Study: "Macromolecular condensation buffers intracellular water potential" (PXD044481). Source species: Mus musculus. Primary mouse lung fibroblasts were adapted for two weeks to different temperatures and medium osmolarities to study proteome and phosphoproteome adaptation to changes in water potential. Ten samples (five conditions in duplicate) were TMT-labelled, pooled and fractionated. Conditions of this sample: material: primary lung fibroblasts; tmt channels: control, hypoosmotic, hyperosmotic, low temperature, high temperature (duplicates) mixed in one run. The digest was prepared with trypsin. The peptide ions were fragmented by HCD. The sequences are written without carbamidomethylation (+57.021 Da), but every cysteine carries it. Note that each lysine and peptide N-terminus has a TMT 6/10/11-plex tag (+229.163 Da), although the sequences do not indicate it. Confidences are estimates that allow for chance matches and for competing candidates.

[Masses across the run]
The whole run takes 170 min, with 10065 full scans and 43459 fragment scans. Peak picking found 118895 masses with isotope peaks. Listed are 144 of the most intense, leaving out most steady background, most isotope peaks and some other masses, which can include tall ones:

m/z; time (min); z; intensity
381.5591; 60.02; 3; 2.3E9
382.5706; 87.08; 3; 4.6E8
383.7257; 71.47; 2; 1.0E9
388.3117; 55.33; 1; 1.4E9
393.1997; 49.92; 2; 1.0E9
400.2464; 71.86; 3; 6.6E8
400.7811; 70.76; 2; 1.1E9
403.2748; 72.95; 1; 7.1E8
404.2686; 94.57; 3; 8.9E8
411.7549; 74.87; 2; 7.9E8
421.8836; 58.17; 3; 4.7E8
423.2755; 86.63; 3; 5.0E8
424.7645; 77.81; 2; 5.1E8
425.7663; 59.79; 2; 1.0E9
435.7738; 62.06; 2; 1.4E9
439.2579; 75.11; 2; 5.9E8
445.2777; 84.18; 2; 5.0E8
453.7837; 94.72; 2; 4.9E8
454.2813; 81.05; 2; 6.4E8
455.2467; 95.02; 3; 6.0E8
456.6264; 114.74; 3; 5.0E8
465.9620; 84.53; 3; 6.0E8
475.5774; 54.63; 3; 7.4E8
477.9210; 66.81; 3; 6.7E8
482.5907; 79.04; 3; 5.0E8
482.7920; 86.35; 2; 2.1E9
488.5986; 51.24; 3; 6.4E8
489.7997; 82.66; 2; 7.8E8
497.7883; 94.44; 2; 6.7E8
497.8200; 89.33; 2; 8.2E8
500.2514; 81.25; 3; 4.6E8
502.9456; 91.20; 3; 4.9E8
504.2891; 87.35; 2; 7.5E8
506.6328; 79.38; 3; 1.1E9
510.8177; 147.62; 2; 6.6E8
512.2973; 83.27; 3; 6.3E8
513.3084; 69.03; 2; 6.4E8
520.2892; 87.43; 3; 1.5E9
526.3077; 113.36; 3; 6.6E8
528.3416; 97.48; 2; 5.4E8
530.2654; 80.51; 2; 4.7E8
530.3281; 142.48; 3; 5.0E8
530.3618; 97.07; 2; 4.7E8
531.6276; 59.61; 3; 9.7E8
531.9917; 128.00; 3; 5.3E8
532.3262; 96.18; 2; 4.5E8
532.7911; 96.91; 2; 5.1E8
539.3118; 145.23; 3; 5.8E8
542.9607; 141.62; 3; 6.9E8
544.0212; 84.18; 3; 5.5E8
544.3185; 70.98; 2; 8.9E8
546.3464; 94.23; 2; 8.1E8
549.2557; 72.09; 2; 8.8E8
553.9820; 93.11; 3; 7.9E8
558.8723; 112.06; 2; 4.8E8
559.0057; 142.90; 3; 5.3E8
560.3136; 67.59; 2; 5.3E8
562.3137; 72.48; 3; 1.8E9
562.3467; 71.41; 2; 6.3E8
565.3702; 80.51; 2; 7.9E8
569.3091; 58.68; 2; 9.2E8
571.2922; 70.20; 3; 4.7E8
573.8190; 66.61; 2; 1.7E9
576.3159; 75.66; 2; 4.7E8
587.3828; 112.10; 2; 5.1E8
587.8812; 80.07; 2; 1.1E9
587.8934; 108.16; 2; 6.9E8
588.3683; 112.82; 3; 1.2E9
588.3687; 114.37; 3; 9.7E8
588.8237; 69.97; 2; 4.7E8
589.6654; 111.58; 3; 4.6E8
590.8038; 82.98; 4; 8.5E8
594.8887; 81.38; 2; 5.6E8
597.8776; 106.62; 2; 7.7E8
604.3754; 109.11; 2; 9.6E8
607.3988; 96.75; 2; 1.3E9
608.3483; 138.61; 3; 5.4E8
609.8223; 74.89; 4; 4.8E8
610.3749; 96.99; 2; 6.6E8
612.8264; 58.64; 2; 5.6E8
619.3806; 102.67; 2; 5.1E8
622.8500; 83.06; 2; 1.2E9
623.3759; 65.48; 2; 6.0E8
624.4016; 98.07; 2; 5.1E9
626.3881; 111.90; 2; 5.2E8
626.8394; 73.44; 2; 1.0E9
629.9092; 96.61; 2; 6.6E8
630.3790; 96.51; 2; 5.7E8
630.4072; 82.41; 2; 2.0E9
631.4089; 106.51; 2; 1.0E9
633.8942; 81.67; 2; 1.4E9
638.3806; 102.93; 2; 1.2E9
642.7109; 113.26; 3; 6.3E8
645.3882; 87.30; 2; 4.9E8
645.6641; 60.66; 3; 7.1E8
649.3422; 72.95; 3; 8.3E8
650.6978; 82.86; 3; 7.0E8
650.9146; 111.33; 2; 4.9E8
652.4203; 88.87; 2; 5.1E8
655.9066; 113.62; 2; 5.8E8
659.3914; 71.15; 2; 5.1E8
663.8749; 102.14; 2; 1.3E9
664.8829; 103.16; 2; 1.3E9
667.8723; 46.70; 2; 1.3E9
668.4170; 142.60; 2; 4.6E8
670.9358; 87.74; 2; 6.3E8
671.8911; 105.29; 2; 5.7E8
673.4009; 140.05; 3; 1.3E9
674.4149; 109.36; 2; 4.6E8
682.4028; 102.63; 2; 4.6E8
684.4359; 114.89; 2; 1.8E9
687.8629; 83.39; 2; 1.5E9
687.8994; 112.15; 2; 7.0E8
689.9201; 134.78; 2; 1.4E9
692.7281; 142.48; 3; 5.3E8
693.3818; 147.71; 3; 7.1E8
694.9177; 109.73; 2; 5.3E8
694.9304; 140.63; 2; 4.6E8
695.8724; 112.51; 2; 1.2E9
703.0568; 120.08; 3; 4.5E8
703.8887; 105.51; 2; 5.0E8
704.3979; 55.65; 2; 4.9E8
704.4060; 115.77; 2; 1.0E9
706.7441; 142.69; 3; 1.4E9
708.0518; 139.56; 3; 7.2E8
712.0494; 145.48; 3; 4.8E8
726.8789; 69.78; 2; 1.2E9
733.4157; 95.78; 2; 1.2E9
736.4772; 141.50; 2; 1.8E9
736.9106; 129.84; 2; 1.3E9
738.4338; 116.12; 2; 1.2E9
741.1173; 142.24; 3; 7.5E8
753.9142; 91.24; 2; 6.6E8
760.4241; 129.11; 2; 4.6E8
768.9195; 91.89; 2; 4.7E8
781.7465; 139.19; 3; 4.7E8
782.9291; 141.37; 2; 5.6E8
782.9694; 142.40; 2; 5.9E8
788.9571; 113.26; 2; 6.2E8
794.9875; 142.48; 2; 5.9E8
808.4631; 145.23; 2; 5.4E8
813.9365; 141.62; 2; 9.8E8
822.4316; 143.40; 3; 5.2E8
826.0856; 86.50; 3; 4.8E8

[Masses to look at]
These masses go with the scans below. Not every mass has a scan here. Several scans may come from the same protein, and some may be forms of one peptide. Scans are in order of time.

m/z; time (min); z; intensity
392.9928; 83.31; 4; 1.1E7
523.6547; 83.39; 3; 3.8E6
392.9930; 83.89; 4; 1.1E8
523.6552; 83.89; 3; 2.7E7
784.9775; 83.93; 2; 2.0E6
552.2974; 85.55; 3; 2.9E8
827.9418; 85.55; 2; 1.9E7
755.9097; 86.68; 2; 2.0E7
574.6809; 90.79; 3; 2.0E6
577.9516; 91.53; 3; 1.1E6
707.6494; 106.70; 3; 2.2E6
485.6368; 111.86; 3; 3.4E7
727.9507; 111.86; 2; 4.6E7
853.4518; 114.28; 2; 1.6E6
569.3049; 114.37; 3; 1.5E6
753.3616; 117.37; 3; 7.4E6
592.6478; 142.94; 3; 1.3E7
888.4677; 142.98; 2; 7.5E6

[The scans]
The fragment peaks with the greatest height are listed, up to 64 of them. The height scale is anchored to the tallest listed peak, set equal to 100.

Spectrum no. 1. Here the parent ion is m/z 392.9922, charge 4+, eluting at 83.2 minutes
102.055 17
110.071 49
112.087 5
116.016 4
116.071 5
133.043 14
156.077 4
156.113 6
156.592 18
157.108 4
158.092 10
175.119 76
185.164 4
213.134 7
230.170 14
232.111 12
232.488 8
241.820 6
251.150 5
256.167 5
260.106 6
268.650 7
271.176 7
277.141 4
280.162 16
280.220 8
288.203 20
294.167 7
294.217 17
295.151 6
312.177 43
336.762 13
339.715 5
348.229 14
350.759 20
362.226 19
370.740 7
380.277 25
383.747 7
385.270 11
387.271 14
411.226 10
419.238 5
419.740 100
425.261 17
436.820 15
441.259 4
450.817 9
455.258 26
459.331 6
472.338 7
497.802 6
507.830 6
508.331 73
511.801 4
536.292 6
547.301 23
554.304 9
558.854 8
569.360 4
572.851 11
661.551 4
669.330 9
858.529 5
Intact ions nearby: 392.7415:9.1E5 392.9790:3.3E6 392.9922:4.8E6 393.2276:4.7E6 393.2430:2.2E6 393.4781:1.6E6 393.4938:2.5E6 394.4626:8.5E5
Best candidate: KLSLDELHR (prob. 0.99)
Peak annotations:
- y1, 175.12
- b5++, 508.33
- imm(H), 110.07
- y2, 312.18
- b2++, 350.76
- y2++, 156.59
- b1++, 294.22
- y3, 425.26
- imm(E), 102.06
- tag ion, 230.17
- b6++, 572.85
- b3-H2O++, 385.27
- y1-NH3, 158.09
- y4, 554.30
- b4++, 450.82
- y5, 669.33
- y4-H2O++, 268.65
- y2-H2O, 294.17
- y3++, 213.13
- y2-NH3, 295.15
- y4-H2O, 536.29
- imm(R-NH3), 112.09
- internal-LH, 251.15
- y1-H2O, 157.11

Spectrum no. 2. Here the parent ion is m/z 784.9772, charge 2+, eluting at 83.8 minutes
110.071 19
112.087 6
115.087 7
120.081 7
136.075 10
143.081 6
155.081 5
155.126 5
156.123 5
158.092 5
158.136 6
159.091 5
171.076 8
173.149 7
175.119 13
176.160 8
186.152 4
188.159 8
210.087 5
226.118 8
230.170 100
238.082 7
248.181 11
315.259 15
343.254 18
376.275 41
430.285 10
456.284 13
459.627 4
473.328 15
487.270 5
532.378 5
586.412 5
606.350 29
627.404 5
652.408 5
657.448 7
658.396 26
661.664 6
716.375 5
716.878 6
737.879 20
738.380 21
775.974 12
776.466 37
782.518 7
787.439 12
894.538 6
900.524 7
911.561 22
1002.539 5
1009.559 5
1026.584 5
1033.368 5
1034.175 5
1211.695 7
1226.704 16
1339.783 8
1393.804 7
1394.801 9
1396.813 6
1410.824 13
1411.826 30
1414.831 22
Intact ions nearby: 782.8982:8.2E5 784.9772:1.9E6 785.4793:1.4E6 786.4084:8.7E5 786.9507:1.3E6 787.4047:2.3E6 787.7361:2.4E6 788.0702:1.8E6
Best candidate: LSLDELHRK (prob. 0.99)
Peak annotations:
- tag ion, 230.17
- y1, 376.28
- precursor-NH3++, 776.47
- b4, 658.40
- y5, 911.56
- imm(H), 110.07
- b1, 343.25
- y8, 1226.70
- a1, 315.26
- y5++, 456.28
- b5, 787.44
- precursor-H2O++, 775.97
- b2, 430.29
- b6, 900.52
- y4, 782.52
- y5-NH3, 894.54
- imm(R-NH3), 112.09
- y6, 1026.58
- y3-NH3, 652.41
- y2, 532.38
- y6-NH3, 1009.56

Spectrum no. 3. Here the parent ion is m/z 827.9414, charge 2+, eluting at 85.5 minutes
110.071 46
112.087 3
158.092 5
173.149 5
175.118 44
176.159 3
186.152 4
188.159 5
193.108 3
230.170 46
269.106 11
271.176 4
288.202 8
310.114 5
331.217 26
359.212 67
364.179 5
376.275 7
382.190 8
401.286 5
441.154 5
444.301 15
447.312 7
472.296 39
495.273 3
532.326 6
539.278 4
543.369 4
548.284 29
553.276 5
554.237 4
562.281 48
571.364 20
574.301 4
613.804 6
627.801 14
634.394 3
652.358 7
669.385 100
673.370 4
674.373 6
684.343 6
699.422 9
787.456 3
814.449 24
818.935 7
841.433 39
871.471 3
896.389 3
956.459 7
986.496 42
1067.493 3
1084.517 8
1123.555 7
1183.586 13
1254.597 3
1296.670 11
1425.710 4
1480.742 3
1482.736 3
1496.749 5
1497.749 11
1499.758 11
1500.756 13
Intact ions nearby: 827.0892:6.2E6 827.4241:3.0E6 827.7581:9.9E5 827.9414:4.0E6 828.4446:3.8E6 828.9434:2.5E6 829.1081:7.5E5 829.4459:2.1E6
Best candidate: EIVQDGDHMIIR (prob. 0.99)
Peak annotations:
- y5, 669.39
- b1, 359.21
- b8++, 562.28
- imm(H), 110.07
- tag ion, 230.17
- y1, 175.12
- b7, 986.50
- b2, 472.30
- y7, 841.43
- a1, 331.22
- b5, 814.45
- b3, 571.36
- a2, 444.30
- b9++, 627.80
- y10, 1183.59
- internal-HM, 269.11
- y11, 1296.67
- b4, 699.42
- y9, 1084.52
- internal-HMI, 382.19
- y2, 288.20
- y8, 956.46
- precursor-H2O++, 818.94
- b8, 1123.56
- y5-NH3, 652.36
- b10++, 684.34
- y4, 532.33
- y3, 401.29
- b8-H2O++, 553.28
- internal-GDHM, 441.15
- internal-GDH, 310.11
- y1-NH3, 158.09
- a3, 543.37
- y2-NH3, 271.18
- b9, 1254.60
- b6, 871.47
- internal-HMII, 495.27
- imm(R-NH3), 112.09
- y9-NH3, 1067.49

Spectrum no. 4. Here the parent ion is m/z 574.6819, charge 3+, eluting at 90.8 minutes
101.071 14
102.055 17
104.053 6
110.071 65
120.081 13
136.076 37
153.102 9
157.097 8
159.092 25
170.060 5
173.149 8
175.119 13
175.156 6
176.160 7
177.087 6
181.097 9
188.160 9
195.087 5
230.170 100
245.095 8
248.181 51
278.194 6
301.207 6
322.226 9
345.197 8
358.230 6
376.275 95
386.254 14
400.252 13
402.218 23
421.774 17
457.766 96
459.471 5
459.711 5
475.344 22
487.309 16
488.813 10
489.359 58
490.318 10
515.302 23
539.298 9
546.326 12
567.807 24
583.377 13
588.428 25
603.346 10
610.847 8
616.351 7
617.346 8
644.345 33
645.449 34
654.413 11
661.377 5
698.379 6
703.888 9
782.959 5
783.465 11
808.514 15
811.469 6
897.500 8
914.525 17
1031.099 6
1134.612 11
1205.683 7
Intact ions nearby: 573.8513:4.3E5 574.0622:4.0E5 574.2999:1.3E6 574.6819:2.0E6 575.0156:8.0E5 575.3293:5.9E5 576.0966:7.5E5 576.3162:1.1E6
Best candidate: RTIAQDYGVLK (prob. 0.99)
Peak annotations:
- tag ion, 230.17
- b6++, 457.77
- y1, 376.28
- y2, 489.36
- imm(Y), 136.08
- y4, 645.45
- y3, 588.43
- b8++, 567.81
- b6, 914.53
- y5, 808.51
- imm(Q), 101.07
- b5++, 400.25
- b3-NH3, 583.38
- b8, 1134.61
- b4-NH3, 654.41
- b7++, 539.30
- internal-GV, 157.10
- b9++, 617.35
- b6-NH3, 897.50

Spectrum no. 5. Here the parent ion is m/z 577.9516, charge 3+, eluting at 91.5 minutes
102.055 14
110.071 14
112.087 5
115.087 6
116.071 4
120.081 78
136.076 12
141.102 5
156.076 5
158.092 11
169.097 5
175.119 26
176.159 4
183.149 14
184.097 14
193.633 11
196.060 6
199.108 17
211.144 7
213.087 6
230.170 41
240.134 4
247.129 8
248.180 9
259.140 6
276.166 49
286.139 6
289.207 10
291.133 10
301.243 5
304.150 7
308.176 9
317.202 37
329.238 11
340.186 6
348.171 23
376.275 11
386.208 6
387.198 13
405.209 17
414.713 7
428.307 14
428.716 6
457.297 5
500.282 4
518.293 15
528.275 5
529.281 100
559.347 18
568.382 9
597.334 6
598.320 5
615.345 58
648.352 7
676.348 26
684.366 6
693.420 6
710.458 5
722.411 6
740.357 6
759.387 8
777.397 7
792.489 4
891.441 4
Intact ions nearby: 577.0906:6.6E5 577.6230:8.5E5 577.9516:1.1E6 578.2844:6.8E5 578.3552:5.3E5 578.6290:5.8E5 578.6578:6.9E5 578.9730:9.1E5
Best candidate: SPDFTNEN[Ammonia-loss]PLETR (prob. 0.50); or SPDFTN[Ammonia-loss]ENPLETR (prob. 0.20); or other (prob. 0.30)
Peak annotations (top candidate):
- b3, 529.28
- imm(F), 120.08
- y5, 615.35
- y2, 276.17
- tag ion, 230.17
- b1, 317.20
- y1, 175.12
- b4, 676.35
- y6-NH3++, 348.17
- y3, 405.21
- y4, 518.29
- imm(E), 102.06
- internal-PL-CO, 183.15
- y3-H2O, 387.20
- y1-NH3, 158.09
- a1, 289.21
- y5++, 308.18
- b5-H2O, 759.39
- internal-PL, 211.14
- b5, 777.40
- a4, 648.35
- internal-PD, 213.09
- y2-NH3, 259.14
- internal-PLE, 340.19
- y5-H2O, 597.33
- y5-NH3, 598.32
- imm(R-NH3), 112.09
- y4-H2O, 500.28
- b6, 891.44

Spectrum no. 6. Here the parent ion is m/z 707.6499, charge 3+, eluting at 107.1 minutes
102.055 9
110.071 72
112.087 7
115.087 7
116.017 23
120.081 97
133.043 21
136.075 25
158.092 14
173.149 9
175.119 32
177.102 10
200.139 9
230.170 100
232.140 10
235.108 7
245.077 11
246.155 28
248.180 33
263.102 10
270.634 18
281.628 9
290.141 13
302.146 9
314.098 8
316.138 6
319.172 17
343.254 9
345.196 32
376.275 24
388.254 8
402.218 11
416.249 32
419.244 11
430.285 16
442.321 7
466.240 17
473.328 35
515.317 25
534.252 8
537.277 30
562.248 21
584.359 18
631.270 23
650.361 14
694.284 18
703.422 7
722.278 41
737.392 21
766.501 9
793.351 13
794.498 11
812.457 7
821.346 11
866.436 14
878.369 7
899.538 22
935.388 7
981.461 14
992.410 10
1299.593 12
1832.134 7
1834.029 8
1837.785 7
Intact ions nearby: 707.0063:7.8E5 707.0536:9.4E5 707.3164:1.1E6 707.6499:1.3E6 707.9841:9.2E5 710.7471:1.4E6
Best candidate: N[Deamidated]GCCVGGGFDESLAFSGR via the M+1 peak (prob. 0.90)
Peak annotations:
- tag ion, 230.17
- imm(F), 120.08
- b4, 722.28
- b1, 345.20
- y1, 175.12
- y5, 537.28
- b3, 562.25
- imm(C(cam)), 133.04
- y7, 737.39
- a4, 694.28
- y3, 319.17
- y4, 466.24
- y1-NH3, 158.09
- y9, 981.46
- y6, 650.36
- y8, 866.44
- a5, 793.35
- y13, 1299.59
- b2, 402.22
- b5, 821.35
- y2, 232.14
- b8, 992.41
- imm(E), 102.06
- y3-NH3, 302.15
- a3, 534.25
- b7, 935.39
- imm(R-NH3), 112.09
- b6, 878.37

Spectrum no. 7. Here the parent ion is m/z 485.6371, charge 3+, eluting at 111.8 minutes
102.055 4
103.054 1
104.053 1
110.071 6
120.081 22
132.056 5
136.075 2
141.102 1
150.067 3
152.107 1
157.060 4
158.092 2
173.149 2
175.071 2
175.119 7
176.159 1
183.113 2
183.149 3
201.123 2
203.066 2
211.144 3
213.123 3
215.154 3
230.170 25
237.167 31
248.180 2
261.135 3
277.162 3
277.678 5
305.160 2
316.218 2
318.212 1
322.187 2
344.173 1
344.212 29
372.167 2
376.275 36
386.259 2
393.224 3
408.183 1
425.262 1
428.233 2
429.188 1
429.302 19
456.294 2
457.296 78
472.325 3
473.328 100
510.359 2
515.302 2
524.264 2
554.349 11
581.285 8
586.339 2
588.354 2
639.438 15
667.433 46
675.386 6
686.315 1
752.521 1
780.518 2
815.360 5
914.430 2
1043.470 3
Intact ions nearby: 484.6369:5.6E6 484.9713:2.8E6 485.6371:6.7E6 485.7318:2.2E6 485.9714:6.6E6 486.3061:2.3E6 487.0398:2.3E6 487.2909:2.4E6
Best candidate: NIPLISDPK (prob. 0.99)
Peak annotations:
- y2, 473.33
- b2, 457.30
- b4, 667.43
- y1, 376.28
- y2++, 237.17
- b1, 344.21
- tag ion, 230.17
- a2, 429.30
- a4, 639.44
- b3, 554.35
- y4, 675.39
- internal-IP-CO, 183.15
- internal-IP, 211.14
- a1, 316.22
- y3, 588.35
- internal-IS, 201.12
- internal-SD-CO, 175.07
- internal-IS-H2O, 183.11
- b5, 780.52
- internal-SD, 203.07
- a5, 752.52

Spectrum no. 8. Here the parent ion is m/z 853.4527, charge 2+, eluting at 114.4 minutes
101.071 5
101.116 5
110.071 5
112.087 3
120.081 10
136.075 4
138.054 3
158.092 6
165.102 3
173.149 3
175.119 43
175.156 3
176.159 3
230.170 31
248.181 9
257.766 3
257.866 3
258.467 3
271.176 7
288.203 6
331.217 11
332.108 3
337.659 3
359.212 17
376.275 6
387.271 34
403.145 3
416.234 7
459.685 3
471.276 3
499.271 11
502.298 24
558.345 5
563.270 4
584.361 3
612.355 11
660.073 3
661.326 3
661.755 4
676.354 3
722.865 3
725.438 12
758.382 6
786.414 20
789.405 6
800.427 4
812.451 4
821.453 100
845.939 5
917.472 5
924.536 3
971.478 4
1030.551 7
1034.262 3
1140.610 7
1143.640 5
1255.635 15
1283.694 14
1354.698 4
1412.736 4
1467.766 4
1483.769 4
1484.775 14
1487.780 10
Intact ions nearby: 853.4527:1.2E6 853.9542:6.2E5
Best candidate: EGM[Oxidation]LLQATDDVLR (prob. 0.99)
Peak annotations:
- precursor-CH4SO++, 821.45
- y1, 175.12
- y3, 387.27
- tag ion, 230.17
- y4, 502.30
- b1, 359.21
- b10-CH4SO, 1255.64
- y12-CH4SO, 1283.69
- b5-CH4SO, 725.44
- b4-CH4SO, 612.36
- a1, 331.22
- b3-CH4SO, 499.27
- b9-CH4SO, 1140.61
- y2-NH3, 271.18
- b2, 416.23
- y9, 1030.55
- y1-NH3, 158.09
- y2, 288.20
- y7, 789.41
- y10, 1143.64
- imm(Q), 101.07
- y8, 917.47
- b11-CH4SO, 1354.70
- b3, 563.27
- b7-CH4SO, 924.54
- internal-TDD, 332.11
- internal-ATDD, 403.15
- imm(R-NH3), 112.09
- b4, 676.35

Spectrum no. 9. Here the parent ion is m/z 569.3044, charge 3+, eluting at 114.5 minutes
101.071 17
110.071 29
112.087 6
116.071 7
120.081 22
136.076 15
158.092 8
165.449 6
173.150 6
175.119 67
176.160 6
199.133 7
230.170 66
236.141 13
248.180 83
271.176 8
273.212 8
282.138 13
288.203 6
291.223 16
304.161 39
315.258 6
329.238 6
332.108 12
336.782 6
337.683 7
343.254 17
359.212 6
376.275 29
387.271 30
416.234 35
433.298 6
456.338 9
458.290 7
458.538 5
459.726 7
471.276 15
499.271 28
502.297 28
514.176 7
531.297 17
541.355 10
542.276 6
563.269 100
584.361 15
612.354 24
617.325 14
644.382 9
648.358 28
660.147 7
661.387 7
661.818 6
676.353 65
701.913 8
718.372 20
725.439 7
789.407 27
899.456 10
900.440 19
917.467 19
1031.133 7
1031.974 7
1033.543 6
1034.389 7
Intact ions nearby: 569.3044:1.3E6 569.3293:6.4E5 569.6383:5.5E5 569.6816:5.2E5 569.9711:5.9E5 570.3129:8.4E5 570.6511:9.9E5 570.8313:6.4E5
The same neutral mass as scan 8, in a different charge state and at about the same time. Shared peaks include scan 8's b3, b4, y1, y2, y3, y4, y7 and y8.
Best candidate: EGM[Oxidation]LLQATDDVLR (prob. 0.99)
Peak annotations:
- b3, 563.27
- y1, 175.12
- tag ion, 230.17
- b4, 676.35
- b2, 416.23
- y3, 387.27
- b3-CH4SO, 499.27
- a4, 648.36
- y4, 502.30
- y7, 789.41
- b4-CH4SO, 612.35
- y6, 718.37
- y8-NH3, 900.44
- y8, 917.47
- imm(Q), 101.07
- y5, 617.33
- internal-TDD, 332.11
- y8-H2O, 899.46
- y1-NH3, 158.09
- y2-NH3, 271.18
- b5-CH4SO, 725.44
- imm(R-NH3), 112.09
- y2, 288.20
- b1, 359.21

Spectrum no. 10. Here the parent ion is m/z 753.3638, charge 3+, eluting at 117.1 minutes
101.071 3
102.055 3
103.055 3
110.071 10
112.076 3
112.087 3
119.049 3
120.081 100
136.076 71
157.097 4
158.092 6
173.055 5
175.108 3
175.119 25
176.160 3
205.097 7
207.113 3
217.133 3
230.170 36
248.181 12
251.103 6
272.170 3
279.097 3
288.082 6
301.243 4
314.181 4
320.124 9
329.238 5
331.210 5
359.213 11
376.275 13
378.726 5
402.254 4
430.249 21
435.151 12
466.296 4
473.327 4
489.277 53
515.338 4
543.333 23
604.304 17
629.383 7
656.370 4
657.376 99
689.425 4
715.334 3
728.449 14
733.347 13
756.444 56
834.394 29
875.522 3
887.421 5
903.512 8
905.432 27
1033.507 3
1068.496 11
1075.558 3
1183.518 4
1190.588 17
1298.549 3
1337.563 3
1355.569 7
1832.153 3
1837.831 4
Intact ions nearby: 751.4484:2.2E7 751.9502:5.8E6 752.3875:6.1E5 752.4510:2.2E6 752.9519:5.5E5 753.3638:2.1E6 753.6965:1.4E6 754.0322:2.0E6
Best candidate: EALNVFGDDYATEDGTGVR (prob. 0.99)
Peak annotations:
- imm(F), 120.08
- b4, 657.38
- imm(Y), 136.08
- b5, 756.44
- y5, 489.28
- tag ion, 230.17
- y8, 834.39
- y9, 905.43
- y1, 175.12
- b3, 543.33
- b2, 430.25
- y6, 604.30
- b9, 1190.59
- a5, 728.45
- y7, 733.35
- internal-FGDD, 435.15
- b1, 359.21
- y10, 1068.50
- internal-FGD, 320.12
- b6, 903.51
- a4, 629.38
- internal-FG, 205.10
- y13, 1355.57
- internal-DY-CO, 251.10
- internal-GDD, 288.08
- y1-NH3, 158.09
- y3, 331.21
- internal-GD, 173.06
- y9-H2O, 887.42
- y11, 1183.52
- internal-GV, 157.10
- a3, 515.34
- y3-NH3, 314.18
- a2, 402.25
- y13-H2O, 1337.56
- b8, 1075.56
- y12, 1298.55
- internal-DY, 279.10
- y7-H2O, 715.33
- imm(R-NH3), 112.09
- a6, 875.52
- imm(E), 102.06

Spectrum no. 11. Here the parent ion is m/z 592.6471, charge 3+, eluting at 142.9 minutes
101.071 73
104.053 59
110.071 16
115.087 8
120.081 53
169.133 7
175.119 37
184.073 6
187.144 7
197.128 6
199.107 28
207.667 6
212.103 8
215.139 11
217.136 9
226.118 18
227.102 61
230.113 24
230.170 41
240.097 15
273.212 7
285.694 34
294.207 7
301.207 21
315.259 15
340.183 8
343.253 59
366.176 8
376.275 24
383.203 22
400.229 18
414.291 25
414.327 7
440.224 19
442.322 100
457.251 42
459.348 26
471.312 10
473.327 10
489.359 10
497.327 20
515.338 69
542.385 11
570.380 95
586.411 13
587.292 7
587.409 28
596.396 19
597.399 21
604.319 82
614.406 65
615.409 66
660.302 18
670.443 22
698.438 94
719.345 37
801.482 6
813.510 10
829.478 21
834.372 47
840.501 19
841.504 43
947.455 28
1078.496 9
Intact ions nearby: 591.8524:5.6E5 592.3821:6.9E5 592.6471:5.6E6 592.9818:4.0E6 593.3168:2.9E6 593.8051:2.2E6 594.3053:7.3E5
Best candidate: LVQQMLDDFGPQR (prob. 0.99)
Peak annotations:
- b2, 442.32
- b3, 570.38
- b4, 698.44
- y5, 604.32
- imm(Q), 101.07
- b1, 343.25
- imm(M), 104.05
- imm(F), 120.08
- y7, 834.37
- y4, 457.25
- tag ion, 230.17
- y1, 175.12
- y6, 719.35
- y8, 947.46
- y3-NH3, 383.20
- a4, 670.44
- b5, 829.48
- y4-NH3, 440.22
- y3, 400.23
- internal-PQ, 226.12
- a1, 315.26
- a3, 542.39
- y9, 1078.50
- a2, 414.33
- y5-NH3, 587.29
- a5, 801.48

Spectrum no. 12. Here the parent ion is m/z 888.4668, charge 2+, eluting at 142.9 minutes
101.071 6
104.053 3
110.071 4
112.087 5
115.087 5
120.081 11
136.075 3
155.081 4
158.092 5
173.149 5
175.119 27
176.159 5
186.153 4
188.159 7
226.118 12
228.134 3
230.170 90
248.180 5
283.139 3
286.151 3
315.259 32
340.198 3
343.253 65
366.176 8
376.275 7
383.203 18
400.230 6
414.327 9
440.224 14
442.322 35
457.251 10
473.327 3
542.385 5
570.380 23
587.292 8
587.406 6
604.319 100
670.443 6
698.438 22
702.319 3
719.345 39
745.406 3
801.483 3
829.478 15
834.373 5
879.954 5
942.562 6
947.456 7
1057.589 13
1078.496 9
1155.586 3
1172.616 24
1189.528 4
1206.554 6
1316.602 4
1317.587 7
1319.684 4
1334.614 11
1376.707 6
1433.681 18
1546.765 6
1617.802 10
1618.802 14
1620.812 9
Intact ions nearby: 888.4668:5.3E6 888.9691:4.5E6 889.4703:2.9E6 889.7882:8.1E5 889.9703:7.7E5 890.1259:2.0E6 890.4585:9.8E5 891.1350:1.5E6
The same neutral mass as scan 11, in a different charge state and at about the same time. Recurring here: that scan's y1, y3, y4, y5, y6, y7, y8 and y9.
Best candidate: LVQQMLDDFGPQR (prob. 0.99)
Peak annotations:
- y5, 604.32
- tag ion, 230.17
- b1, 343.25
- y6, 719.35
- b2, 442.32
- a1, 315.26
- y1, 175.12
- b8, 1172.62
- b3, 570.38
- b4, 698.44
- y12, 1433.68
- y3-NH3, 383.20
- b5, 829.48
- y4-NH3, 440.22
- b7, 1057.59
- internal-PQ, 226.12
- y11, 1334.61
- imm(F), 120.08
- y4, 457.25
- a2, 414.33
- y9, 1078.50
- y5-NH3, 587.29
- y11-NH3, 1317.59
- y8, 947.46
- y10, 1206.55
- y3, 400.23
- a4, 670.44
- imm(Q), 101.07
- b10, 1376.71
- b6, 942.56
- a3, 542.39
- imm(R-NH3), 112.09
- y1-NH3, 158.09
- y7, 834.37
- precursor-NH3++, 879.95
- y10-NH3, 1189.53
- y11-H2O, 1316.60
- internal-GP, 155.08
- b9, 1319.68
- a5, 801.48
- imm(M), 104.05
- y6-NH3, 702.32
- internal-GPQ, 283.14
- y2-NH3, 286.15
- internal-VQ, 228.13
- b8-NH3, 1155.59

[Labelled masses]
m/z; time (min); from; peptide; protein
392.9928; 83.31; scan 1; KLSLDELHR; Atp1a1
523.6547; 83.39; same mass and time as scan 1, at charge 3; KLSLDELHR; Atp1a1
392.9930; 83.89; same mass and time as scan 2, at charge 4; LSLDELHRK; Atp1a1
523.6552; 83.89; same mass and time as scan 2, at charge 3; LSLDELHRK; Atp1a1
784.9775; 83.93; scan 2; LSLDELHRK; Atp1a1
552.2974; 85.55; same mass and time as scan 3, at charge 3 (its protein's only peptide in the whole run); EIVQDGDHMIIR; Rbp1 (rests on one peptide)
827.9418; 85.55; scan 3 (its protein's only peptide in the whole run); EIVQDGDHMIIR; Rbp1 (rests on one peptide)
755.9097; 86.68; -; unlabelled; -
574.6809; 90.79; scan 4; RTIAQDYGVLK; Prdx1
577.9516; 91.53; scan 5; SPDFTNEN[Ammonia-loss]PLETR (uncertain); Atp1a1, if the peptide is right
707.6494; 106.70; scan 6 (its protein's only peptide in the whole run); N[Deamidated]GCCVGGGFDESLAFSGR via the M+1 peak; Ptx3 (rests on one peptide)
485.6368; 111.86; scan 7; NIPLISDPK; Prdx1
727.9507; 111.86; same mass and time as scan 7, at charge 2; NIPLISDPK; Prdx1
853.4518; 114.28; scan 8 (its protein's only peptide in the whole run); EGM[Oxidation]LLQATDDVLR; Ptx3 (rests on one peptide)
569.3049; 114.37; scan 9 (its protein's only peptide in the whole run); EGM[Oxidation]LLQATDDVLR; Ptx3 (rests on one peptide)
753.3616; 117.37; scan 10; EALNVFGDDYATEDGTGVR; Gale
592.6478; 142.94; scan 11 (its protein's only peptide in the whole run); LVQQMLDDFGPQR; Urod (rests on one peptide)
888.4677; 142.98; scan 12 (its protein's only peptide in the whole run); LVQQMLDDFGPQR; Urod (rests on one peptide)

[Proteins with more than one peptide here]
- Scans 1 and 2: 2 peptides of Sodium/potassium-transporting ATPase subunit alpha-1 (Atp1a1, Q8VDN2). These scans cover residues 45-54 of its 1023 residues. Scan 5 may belong here too.
- Scans 4 and 7: 2 peptides of Peroxiredoxin-1 (Prdx1, P35700). These scans cover residues 101-120 of its 199 residues.
- Scans 6, 8 and 9: 2 peptides of Pentraxin-related protein PTX3 (Ptx3, P48759). These scans cover residues 70-82 and 315-332 of its 381 residues.